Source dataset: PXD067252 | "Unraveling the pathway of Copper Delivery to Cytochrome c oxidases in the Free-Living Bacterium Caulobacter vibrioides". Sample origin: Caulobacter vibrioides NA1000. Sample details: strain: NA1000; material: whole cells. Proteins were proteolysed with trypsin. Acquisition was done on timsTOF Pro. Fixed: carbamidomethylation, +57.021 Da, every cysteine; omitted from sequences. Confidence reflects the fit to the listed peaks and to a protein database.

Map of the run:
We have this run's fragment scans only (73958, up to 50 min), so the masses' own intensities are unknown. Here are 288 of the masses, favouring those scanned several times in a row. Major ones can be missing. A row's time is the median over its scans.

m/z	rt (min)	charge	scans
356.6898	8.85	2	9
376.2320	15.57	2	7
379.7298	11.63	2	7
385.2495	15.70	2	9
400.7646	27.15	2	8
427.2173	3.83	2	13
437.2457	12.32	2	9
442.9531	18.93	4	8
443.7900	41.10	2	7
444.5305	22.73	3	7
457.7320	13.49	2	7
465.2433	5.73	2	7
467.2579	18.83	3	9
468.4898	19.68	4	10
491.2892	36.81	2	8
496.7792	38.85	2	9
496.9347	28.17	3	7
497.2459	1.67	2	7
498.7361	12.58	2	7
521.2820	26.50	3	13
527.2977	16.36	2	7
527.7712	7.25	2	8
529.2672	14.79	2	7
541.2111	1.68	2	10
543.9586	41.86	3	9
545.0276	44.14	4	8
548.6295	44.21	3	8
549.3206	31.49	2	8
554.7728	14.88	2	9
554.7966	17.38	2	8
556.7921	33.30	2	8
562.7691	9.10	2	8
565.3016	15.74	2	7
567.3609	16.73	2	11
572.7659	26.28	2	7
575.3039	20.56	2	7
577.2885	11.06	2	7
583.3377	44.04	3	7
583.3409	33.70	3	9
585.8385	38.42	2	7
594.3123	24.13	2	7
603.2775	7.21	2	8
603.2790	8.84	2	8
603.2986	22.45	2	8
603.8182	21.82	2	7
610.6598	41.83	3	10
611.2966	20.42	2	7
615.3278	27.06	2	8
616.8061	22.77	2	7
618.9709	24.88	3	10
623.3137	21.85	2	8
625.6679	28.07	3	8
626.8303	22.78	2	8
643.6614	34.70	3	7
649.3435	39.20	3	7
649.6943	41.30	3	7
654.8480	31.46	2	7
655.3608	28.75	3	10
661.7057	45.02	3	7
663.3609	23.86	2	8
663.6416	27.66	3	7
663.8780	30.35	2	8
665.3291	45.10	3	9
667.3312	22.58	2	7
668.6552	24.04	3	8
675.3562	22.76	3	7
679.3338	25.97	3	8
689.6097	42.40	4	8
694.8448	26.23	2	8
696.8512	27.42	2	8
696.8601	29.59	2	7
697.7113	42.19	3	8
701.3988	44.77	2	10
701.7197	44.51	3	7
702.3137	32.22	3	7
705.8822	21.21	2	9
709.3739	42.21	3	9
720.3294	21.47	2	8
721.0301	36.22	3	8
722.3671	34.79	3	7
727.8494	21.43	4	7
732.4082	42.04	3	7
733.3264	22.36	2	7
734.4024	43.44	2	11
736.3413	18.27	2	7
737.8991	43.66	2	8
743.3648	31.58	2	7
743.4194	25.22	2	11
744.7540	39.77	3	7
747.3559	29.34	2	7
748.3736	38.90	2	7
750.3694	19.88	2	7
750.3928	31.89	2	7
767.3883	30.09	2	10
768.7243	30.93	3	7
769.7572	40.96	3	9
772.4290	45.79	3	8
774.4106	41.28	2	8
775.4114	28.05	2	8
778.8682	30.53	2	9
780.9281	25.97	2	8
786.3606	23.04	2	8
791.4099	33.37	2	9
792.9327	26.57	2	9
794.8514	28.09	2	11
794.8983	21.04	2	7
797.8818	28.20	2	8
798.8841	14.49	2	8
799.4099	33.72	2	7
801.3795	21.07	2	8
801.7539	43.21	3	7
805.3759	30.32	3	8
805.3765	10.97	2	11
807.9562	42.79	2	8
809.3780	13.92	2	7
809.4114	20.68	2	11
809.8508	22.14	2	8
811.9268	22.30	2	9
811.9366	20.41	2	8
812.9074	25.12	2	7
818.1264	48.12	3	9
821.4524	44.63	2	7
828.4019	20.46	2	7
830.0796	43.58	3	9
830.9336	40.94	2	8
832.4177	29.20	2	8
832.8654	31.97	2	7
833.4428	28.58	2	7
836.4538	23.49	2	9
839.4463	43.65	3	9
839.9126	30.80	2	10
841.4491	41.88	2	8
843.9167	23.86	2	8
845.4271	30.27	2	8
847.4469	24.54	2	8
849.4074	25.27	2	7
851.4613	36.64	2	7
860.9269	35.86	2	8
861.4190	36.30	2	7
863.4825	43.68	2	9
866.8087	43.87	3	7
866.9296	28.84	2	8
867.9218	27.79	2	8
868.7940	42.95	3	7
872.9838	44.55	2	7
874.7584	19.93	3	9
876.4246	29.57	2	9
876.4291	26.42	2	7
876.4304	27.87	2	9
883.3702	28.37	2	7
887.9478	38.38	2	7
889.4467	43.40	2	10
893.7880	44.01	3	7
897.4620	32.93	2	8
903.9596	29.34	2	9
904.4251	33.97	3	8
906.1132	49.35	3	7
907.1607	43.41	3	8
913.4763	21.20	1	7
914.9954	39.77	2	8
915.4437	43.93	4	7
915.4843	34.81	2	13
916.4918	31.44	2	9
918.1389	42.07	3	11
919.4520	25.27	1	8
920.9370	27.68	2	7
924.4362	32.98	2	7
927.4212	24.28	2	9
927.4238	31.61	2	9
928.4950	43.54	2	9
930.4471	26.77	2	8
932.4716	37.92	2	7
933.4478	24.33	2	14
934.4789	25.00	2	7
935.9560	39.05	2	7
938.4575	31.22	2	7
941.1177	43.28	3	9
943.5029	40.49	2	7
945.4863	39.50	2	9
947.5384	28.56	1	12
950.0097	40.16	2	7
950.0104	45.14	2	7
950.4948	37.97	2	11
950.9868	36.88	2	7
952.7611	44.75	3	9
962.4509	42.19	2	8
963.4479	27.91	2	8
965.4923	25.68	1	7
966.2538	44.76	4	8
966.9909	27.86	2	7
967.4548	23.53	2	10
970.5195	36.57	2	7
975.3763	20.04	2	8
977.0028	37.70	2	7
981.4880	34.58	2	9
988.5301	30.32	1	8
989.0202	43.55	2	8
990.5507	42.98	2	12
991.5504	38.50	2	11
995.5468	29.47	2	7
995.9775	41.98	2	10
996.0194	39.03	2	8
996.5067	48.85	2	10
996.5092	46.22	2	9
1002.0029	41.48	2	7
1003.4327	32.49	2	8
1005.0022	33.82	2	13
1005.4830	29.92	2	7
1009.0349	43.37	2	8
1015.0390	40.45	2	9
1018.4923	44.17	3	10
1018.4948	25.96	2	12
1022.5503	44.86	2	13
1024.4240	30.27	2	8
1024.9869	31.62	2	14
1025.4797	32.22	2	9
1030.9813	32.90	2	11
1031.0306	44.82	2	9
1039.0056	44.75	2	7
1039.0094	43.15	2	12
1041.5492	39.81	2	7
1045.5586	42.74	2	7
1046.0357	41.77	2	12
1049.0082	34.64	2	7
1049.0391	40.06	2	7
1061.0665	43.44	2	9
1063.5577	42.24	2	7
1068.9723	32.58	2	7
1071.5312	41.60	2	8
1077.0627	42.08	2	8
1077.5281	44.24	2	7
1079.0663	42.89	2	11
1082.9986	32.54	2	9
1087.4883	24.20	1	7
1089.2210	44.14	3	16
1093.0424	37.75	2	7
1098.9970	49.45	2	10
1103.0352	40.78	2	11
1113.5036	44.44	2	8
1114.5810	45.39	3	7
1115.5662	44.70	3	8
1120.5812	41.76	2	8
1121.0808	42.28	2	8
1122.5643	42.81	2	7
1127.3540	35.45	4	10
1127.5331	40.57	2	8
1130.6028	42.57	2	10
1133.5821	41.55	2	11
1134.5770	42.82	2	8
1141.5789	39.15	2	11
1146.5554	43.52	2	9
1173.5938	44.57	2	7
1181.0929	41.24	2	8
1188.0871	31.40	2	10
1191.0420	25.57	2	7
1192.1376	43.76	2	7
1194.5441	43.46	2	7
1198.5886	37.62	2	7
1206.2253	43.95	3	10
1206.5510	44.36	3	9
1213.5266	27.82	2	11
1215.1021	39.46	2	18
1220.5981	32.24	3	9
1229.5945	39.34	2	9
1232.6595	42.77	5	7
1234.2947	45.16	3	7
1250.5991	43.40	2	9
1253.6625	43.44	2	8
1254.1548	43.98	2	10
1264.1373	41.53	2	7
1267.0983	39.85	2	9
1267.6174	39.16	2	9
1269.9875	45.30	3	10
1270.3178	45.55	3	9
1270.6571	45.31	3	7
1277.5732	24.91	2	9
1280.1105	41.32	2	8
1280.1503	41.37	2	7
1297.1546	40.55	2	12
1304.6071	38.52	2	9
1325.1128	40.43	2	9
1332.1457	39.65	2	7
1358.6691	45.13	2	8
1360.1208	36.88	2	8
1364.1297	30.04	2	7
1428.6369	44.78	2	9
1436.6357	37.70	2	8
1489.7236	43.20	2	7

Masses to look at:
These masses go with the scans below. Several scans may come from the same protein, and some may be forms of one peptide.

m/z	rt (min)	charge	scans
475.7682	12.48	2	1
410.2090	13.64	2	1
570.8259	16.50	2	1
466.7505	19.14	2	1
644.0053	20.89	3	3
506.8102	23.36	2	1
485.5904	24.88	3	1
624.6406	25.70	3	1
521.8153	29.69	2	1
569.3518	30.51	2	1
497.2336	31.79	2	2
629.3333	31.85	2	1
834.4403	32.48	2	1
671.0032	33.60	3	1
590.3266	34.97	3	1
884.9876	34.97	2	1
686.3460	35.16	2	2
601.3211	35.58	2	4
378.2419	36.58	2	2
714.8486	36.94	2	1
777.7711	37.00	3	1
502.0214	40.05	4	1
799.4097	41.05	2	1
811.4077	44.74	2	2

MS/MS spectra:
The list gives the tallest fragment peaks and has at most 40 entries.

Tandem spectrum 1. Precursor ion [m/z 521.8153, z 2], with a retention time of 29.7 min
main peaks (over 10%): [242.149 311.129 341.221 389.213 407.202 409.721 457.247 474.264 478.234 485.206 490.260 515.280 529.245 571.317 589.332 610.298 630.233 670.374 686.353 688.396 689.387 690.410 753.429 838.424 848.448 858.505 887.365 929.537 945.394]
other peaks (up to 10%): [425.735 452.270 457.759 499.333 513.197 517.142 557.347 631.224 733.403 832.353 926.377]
Putative IDs:
* LAGLVVTANGK, 0.99
Source protein: M61 glycyl aminopeptidase (CCNA_03146, A0A0H3CCH2)
Matched peaks: b3 242.149, y4 389.213, y5 490.260, y6-H2O 571.317, y6 589.332, y7 688.396, y9 858.505, y10 929.537

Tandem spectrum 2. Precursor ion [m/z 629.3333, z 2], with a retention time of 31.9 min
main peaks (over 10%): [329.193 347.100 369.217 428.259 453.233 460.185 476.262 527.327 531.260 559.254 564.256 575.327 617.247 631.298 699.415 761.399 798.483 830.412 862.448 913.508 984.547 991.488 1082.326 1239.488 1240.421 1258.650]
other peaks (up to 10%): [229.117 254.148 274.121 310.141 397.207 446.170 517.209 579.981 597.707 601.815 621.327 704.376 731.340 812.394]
Putative IDs:
* LCADVATVVPGR, 0.99
Source protein: NAD-dependent oxidoreductase (CCNA_01702, A0A0H3C8L5)
Matched peaks: internal-VPG 254.148, b2 274.121, y3 329.193, internal-CAD 347.100, y4 428.259, internal-CADV 446.170, b4 460.185, y5 527.327, a5 531.260, b5 559.254, y7 699.415, b7 731.340, y8 798.483, b8-H2O 812.394, b8 830.412, y9 913.508, y10 984.547
Apparently also in the isolation window: GPLETGEVMVAR (2+, m/z 629.83): b4 397.207, y4 476.262, y6 704.376, y7 761.399, y8 862.448, y9 991.488

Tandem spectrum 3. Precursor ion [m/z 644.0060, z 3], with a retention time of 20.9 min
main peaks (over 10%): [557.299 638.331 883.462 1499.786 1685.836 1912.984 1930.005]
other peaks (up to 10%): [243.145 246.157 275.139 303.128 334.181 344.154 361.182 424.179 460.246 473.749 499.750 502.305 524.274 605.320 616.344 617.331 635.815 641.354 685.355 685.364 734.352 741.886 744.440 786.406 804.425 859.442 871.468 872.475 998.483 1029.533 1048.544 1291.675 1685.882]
Putative IDs:
* TSGGKPLYKDPTQPVDAR, 0.99
Source protein: beta-glucosidase (CCNA_03149, A0A0H3CBJ4)
Matched peaks: internal-GGK 243.145, y2 246.157, b4 303.128, y6-H2O²⁺ 334.181, y3-NH3 344.154, y3 361.182, y4 460.246, y9²⁺ 499.750, internal-KPLY 502.305, b10²⁺ 524.274, y5 557.299, internal-PLYKD 617.331, p-NH3³⁺ 638.331, b7 641.354, y6 685.364, y13-NH3²⁺ 741.886, y7 786.406, b8 804.425, y16²⁺ 871.468, y8 883.462, y9 998.483, b10-H2O 1029.533, y13 1499.786, p 1930.005

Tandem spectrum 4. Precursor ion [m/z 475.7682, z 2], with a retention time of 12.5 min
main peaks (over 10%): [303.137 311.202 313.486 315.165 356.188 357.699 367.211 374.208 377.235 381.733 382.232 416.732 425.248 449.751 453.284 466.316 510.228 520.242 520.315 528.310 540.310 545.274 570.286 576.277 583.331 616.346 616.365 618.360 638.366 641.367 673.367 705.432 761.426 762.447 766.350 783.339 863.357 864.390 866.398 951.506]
Compared with scan 3, this peptide measures about 979.47 Da lighter. Shared peaks include that scan's b4 and b7. Moved by the same mass, divided by the ion's charge: that scan's y13 to 520.315 (y4 here), y16²⁺ to 381.733 (y7²⁺ here).
Putative IDs:
* TSGGKPLYK, 0.99
Source protein: beta-glucosidase (CCNA_03149, A0A0H3CBJ4)
Matched peaks: b4 303.137, internal-PLY 374.208, y7²⁺ 381.733, y8-NH3²⁺ 416.732, y8²⁺ 425.248, y4 520.315, b7 641.367, y6 705.432, y7 762.447

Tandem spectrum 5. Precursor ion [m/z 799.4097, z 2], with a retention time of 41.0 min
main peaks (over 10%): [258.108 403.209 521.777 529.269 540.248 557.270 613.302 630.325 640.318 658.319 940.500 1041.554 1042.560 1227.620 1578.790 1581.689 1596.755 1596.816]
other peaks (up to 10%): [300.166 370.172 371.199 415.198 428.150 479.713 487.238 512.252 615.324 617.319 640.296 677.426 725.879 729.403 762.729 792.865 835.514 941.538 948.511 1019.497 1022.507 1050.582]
Putative IDs:
* AADLWTPNLNVPMR, 0.45
* AADIWTPNLNVPMR, 0.45
Source protein: M61 glycyl aminopeptidase (CCNA_03146, A0A0H3CCH2)
Matched peaks (best match): b3 258.108, b4 371.199, y3 403.209, internal-DLW 415.198, b5 557.270, a6 630.325, b6-H2O 640.318, b6 658.319, y6 729.403, y8 940.500, y9 1041.554, y10 1227.620

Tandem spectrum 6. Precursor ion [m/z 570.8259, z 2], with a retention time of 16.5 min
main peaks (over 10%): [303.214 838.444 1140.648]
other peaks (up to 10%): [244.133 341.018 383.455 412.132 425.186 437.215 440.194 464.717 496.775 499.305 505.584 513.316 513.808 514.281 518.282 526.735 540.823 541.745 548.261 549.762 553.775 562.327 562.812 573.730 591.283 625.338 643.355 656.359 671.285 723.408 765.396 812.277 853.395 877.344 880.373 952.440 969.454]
Putative IDs:
* DLIRPAGDKR, 0.90
Source protein: ArsR-family transcriptional regulator (CCNA_03166, A0A0H3CCF6)
Matched peaks: y2 303.214, y9²⁺ 513.316, y6-H2O 625.338, y6 643.355, b8 838.444, p 1140.648

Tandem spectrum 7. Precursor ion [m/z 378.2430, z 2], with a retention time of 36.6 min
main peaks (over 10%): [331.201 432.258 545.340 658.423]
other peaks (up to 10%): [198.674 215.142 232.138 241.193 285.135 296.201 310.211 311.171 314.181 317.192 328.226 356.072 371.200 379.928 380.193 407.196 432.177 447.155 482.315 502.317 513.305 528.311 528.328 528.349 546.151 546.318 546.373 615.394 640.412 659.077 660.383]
Putative IDs: not identified

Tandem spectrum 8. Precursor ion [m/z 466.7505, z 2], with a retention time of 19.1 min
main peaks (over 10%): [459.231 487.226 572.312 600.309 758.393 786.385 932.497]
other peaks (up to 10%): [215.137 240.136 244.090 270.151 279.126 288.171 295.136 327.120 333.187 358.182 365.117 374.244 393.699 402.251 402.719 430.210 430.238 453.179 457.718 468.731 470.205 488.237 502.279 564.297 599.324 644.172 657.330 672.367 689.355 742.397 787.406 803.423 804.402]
Putative IDs:
* SRNELWK, 0.95
Source protein: Phosphoribosyl-AMP cyclohydrolase (hisI, B8GZS0)
Matched peaks: internal-NE 244.090, y2 333.187, b3 358.182, b6²⁺ 393.699, a4 459.231, b4-NH3 470.205, b4 487.226, a5 572.312, b5 600.309, y5 689.355, a6 758.393, b6 786.385

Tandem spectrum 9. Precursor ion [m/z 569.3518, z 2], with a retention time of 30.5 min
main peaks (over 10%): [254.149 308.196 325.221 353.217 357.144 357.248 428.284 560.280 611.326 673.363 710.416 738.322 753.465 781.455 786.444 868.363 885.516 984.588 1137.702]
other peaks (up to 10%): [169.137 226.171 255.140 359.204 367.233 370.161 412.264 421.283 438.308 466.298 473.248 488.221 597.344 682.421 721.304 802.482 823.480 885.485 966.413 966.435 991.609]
Putative IDs:
* RTEPLLAPLK, 0.90
Source protein: Uncharacterized protein (CCNA_03458, A0A0H3CD52)
Matched peaks: y3 357.248, a3 359.204, y4 428.284, a6 682.421, b6 710.416, b7 781.455, p 1137.702

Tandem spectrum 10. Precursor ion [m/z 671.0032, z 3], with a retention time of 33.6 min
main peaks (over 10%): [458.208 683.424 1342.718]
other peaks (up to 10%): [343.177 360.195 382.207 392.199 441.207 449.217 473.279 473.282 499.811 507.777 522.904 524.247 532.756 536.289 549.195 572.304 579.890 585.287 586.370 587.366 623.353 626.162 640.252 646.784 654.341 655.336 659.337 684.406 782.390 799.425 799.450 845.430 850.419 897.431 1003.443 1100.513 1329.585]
Putative IDs:
* DWRPVQDTTNDPIIANR, 0.99
Source protein: M61 glycyl aminopeptidase (CCNA_03146, A0A0H3CCH2)
Matched peaks: y3-NH3 343.177, y3 360.195, b7²⁺ 449.217, b3 458.208, y4 473.282, y5 586.370, b5 654.341, y6 683.424, b6 782.390, b7 897.431

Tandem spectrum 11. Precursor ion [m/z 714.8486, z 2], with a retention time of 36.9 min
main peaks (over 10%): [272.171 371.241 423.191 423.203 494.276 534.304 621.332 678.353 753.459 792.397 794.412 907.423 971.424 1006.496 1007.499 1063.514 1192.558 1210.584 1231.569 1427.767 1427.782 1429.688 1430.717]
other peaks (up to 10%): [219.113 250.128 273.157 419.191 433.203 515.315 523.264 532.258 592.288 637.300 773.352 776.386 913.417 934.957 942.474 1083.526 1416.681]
Putative IDs:
* AFFGVDNGSYVPR, 0.99
Source protein: M61 glycyl aminopeptidase (CCNA_03146, A0A0H3CCH2)
Matched peaks: b2 219.113, y2 272.171, y3 371.241, internal-FGVD 419.191, b4 423.203, y10-H2O²⁺ 523.264, y10²⁺ 532.258, y4 534.304, y5 621.332, b6 637.300, y6 678.353, y7 792.397, y8 907.423, y9 1006.496, y10 1063.514, y11-H2O 1192.558, y11 1210.584

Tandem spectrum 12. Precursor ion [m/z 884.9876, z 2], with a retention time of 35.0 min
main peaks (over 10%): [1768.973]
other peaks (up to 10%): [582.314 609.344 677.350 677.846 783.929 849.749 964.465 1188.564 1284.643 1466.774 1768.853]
Putative IDs:
* AVQGPRPLNFSGELVGK, 0.60
Source protein: Uncharacterized protein (CCNA_00076, A0A0H3C5W4), if the peptide is right
Matched peaks: b6 609.344, b13²⁺ 677.350, b14 1466.774, p 1768.973

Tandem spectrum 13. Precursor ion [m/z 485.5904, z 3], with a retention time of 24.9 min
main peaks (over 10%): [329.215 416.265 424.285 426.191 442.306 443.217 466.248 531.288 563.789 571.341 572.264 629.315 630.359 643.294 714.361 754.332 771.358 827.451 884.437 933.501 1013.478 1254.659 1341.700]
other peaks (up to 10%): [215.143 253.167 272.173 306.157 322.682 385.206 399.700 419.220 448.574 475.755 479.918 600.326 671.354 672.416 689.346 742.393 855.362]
Putative IDs: none found

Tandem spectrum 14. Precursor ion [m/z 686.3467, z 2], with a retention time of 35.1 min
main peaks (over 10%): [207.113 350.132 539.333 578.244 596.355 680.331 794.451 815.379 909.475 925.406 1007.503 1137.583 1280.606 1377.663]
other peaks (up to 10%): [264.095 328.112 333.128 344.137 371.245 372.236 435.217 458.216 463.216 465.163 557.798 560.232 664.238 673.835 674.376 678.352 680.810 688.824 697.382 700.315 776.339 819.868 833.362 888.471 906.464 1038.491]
Putative IDs:
* SFDLDPTGPAPVR, 0.99
Source protein: M61 glycyl aminopeptidase (CCNA_03146, A0A0H3CCH2)
Matched peaks: a2 207.113, b3 350.132, y3 371.245, b4 463.216, y5 539.333, b5-H2O 560.232, b5 578.244, y6 596.355, b7 776.339, y8 794.451, b8 833.362, y9 909.475, y11 1137.583

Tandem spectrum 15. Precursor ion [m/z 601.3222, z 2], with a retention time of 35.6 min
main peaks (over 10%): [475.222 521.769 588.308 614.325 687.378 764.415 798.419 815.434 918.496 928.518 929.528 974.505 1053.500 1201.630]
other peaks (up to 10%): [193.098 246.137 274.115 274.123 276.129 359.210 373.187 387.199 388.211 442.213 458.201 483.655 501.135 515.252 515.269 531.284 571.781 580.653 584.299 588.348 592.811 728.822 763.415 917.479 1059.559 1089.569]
Putative IDs:
* AAMLQVLQDGR, 0.99
Source protein: ArsR-family transcriptional regulator (CCNA_03166, A0A0H3CCF6)
Matched peaks: b3 274.123, a4 359.210, internal-MLQ 373.187, b4 387.199, y4-NH3 458.201, y4 475.222, b5 515.269, y9-NH3²⁺ 521.769, y5 588.308, p-NH3²⁺ 592.811, b6 614.325, y6 687.378, y7-NH3 798.419, y7 815.434, y8 928.518, y8 isotope 929.528, y9 1059.559, p 1201.630

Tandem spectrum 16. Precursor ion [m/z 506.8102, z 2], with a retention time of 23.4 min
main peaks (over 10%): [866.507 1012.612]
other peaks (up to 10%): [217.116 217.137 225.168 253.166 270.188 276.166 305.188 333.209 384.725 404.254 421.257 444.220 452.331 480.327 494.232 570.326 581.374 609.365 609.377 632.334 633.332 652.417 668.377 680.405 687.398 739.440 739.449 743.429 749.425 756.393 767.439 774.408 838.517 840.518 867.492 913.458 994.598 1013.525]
Putative IDs:
* RIPIEASVK, 0.99
Source protein: M61 glycyl aminopeptidase (CCNA_03146, A0A0H3CCH2)
Matched peaks: b2-NH3 253.166, b2 270.188, b5²⁺ 305.188, y3 333.209, y4 404.254, a4 452.331, b4 480.327, a5 581.374, b5 609.377, b6 680.405, a7 739.440, y7 743.429, b7-H2O 749.425, b7 767.439, a8 838.517, b8 866.507, p 1012.612

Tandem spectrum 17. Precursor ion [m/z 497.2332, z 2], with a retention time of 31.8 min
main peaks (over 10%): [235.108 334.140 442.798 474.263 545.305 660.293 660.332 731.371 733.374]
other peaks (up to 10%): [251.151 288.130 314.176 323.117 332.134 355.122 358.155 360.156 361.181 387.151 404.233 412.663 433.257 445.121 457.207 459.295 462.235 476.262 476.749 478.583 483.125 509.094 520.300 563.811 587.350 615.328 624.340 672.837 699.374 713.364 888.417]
Putative IDs:
* DFADAIEGR, 0.90
* DFADAVEAR, 0.10
Source protein: NAD-dependent oxidoreductase (CCNA_01702, A0A0H3C8L5)
Matched peaks (best match): a2 235.108, b3 334.140, y3 361.181, y4 474.263, y5 545.305, y6 660.332, y7-H2O 713.364, y7 731.371

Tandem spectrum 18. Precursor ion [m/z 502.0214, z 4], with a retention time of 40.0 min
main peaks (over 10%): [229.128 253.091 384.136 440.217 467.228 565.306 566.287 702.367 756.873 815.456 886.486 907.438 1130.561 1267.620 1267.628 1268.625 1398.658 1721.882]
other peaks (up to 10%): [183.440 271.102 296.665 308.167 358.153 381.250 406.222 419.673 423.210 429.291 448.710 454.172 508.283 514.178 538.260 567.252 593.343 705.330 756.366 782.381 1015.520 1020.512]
Putative IDs:
* LGIPLLMHDEALHGYVAR, 0.99
Source protein: beta-glucosidase (CCNA_03149, A0A0H3CBJ4)
Matched peaks: y2-NH3 229.128, internal-HD 253.091, internal-HGY 358.153, b4 381.250, internal-MHD 384.136, y11³⁺ 423.210, y4 508.283, y5 565.306, y6 702.367, y13²⁺ 756.366, y13²⁺ isotope 756.873, y7 815.456, y8 886.486, y9 1015.520, y10 1130.561, y11 1267.620, y11 isotope 1268.625, y12 1398.658, y15 1721.882

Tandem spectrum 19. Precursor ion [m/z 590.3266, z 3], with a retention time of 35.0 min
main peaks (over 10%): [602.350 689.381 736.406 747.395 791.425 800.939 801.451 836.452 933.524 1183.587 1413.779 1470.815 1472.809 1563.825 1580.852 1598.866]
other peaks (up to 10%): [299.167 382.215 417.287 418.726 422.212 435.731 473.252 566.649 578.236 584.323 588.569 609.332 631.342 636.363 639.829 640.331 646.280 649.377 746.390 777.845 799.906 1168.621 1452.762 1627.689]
Putative IDs:
* AVQGPRPLNFSGELVGK, 0.90
Source protein: Uncharacterized protein (CCNA_00076, A0A0H3C5W4)
Matched peaks: b3 299.167, y8²⁺ 418.726, y16³⁺ 566.649, b11²⁺ 584.323, y6 602.350, y7 689.381, y15-NH3²⁺ 791.425, y8 836.452, b9 933.524, y13 1413.779, y14 1470.815, y15-H2O 1580.852, y15 1598.866

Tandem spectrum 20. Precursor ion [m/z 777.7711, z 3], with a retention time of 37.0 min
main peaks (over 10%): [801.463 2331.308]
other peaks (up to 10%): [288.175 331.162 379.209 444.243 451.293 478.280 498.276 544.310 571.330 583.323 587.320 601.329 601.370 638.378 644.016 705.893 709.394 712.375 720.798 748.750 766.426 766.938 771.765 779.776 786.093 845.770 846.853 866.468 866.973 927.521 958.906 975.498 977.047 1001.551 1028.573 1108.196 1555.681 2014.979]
Putative IDs:
* AGLHVISDKPATLNLAEAQALAK, 0.90
Source protein: NAD-dependent oxidoreductase (CCNA_01702, A0A0H3C8L5)
Matched peaks: internal-SDK 331.162, b4 379.209, internal-ISDK 444.243, b5 478.280, y11²⁺ 571.330, b12-NH3²⁺ 587.320, y6 601.370, y14²⁺ 705.893, b14²⁺ 709.394, p-H2O³⁺ 771.765, b16²⁺ 801.463, y18²⁺ 927.521, y19²⁺ 977.047, b10-NH3 1001.551, y10 1028.573, p 2331.308

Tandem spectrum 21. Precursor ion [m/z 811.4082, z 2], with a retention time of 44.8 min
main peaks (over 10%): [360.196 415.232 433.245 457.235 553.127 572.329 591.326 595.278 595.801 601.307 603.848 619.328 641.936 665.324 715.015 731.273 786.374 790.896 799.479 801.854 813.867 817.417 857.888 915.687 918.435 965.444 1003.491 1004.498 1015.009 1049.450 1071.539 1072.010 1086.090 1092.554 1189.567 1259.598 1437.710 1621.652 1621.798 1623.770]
Putative IDs: no peptide assigned

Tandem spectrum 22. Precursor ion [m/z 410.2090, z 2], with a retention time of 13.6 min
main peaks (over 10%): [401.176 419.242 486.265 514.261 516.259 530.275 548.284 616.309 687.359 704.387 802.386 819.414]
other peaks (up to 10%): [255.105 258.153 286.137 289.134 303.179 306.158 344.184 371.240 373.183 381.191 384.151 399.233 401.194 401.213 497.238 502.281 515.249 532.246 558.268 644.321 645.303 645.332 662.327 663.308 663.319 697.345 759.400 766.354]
Putative IDs: unidentified

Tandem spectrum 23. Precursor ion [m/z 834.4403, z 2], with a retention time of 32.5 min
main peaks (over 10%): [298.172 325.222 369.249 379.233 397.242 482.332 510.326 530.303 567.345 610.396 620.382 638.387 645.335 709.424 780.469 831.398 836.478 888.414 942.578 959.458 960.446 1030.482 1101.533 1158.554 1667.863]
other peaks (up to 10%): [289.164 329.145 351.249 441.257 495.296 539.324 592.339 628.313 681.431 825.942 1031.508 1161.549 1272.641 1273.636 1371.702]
Putative IDs:
* PVTVIGAAAGADDGAINR, 0.99
Source protein: beta-glucosidase (CCNA_03149, A0A0H3CBJ4)
Matched peaks: y2 289.164, b3 298.172, a4 369.249, b4-H2O 379.233, b4 397.242, a5 482.332, b5 510.326, y5 530.303, b6 567.345, a7 610.396, b7-H2O 620.382, y6-NH3 628.313, b7 638.387, y6 645.335, a8 681.431, b8 709.424, b9 780.469, p-NH3²⁺ 825.942, y8 831.398, y9 888.414, y10 959.458, y11 1030.482, y12 1101.533, y13 1158.554, p 1667.863

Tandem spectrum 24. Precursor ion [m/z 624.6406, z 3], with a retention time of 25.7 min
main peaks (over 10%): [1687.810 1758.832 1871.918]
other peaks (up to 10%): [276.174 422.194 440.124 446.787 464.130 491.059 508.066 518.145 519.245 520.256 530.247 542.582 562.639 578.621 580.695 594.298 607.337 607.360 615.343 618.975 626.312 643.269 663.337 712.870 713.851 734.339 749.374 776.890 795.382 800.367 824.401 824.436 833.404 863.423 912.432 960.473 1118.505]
Putative IDs:
* LAEDRTPEHSEAELFK, 0.90
Source protein: Uncharacterized protein (CCNA_03458, A0A0H3CD52)
Matched peaks: y13³⁺ 520.256, y5 607.337, p-NH3³⁺ 618.975, y12-NH3²⁺ 713.851, b15²⁺ 863.423, b8 912.432, y8 960.473, b10-H2O 1118.505, y14 1687.810, y15 1758.832, p 1871.918

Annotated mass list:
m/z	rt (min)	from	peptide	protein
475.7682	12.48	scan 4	TSGGKPLYK	beta-glucosidase (A0A0H3CBJ4)
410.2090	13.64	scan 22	unknown	-
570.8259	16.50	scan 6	DLIRPAGDKR	ArsR-family transcriptional regulator (A0A0H3CCF6)
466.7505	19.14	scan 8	SRNELWK	hisI
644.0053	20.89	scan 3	TSGGKPLYKDPTQPVDAR	beta-glucosidase (A0A0H3CBJ4)
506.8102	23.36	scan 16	RIPIEASVK	M61 glycyl aminopeptidase (A0A0H3CCH2)
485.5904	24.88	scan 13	unknown	-
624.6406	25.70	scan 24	LAEDRTPEHSEAELFK	Uncharacterized protein (A0A0H3CD52)
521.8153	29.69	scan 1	LAGLVVTANGK	M61 glycyl aminopeptidase (A0A0H3CCH2)
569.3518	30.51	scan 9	RTEPLLAPLK	Uncharacterized protein (A0A0H3CD52)
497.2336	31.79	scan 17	DFADAIEGR	NAD-dependent oxidoreductase (A0A0H3C8L5)
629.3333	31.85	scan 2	LCADVATVVPGR	NAD-dependent oxidoreductase (A0A0H3C8L5)
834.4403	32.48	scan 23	PVTVIGAAAGADDGAINR	beta-glucosidase (A0A0H3CBJ4)
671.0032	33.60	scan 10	DWRPVQDTTNDPIIANR	M61 glycyl aminopeptidase (A0A0H3CCH2)
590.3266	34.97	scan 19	AVQGPRPLNFSGELVGK	Uncharacterized protein (A0A0H3C5W4)
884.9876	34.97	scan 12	AVQGPRPLNFSGELVGK (uncertain)	Uncharacterized protein (A0A0H3C5W4), if the peptide is right
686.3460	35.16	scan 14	SFDLDPTGPAPVR	M61 glycyl aminopeptidase (A0A0H3CCH2)
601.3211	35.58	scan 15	AAMLQVLQDGR	ArsR-family transcriptional regulator (A0A0H3CCF6)
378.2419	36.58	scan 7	unknown	-
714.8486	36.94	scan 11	AFFGVDNGSYVPR	M61 glycyl aminopeptidase (A0A0H3CCH2)
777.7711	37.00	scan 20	AGLHVISDKPATLNLAEAQALAK	NAD-dependent oxidoreductase (A0A0H3C8L5)
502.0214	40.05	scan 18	LGIPLLMHDEALHGYVAR	beta-glucosidase (A0A0H3CBJ4)
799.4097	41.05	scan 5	AADLWTPNLNVPMR (I or L uncertain)	M61 glycyl aminopeptidase (A0A0H3CCH2)
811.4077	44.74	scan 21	unknown	-

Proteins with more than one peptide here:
- Scans 1, 5, 10, 11, 14 and 16: 6 peptides of M61 glycyl aminopeptidase (CCNA_03146, A0A0H3CCH2). These scans cover residues 106-116, 183-191, 235-247, 345-358, 406-422 and 467-479 of its 653 residues.
- Scans 2, 17 and 20: 3 peptides of NAD-dependent oxidoreductase (CCNA_01702, A0A0H3C8L5). These scans cover residues 98-120, 218-229 and 330-338 of its 376 residues.
- Scans 3, 4, 18 and 23: 4 peptides of beta-glucosidase (CCNA_03149, A0A0H3CBJ4). These scans cover residues 35-52, 113-130 and 152-169 of its 806 residues.
- Scans 6 and 15: 2 peptides of ArsR-family transcriptional regulator (CCNA_03166, A0A0H3CCF6). These scans cover residues 18-28 and 131-140 of its 234 residues.
- Scans 9 and 24: 2 peptides of Uncharacterized protein (CCNA_03458, A0A0H3CD52). These scans cover residues 11-20 and 95-110 of its 161 residues.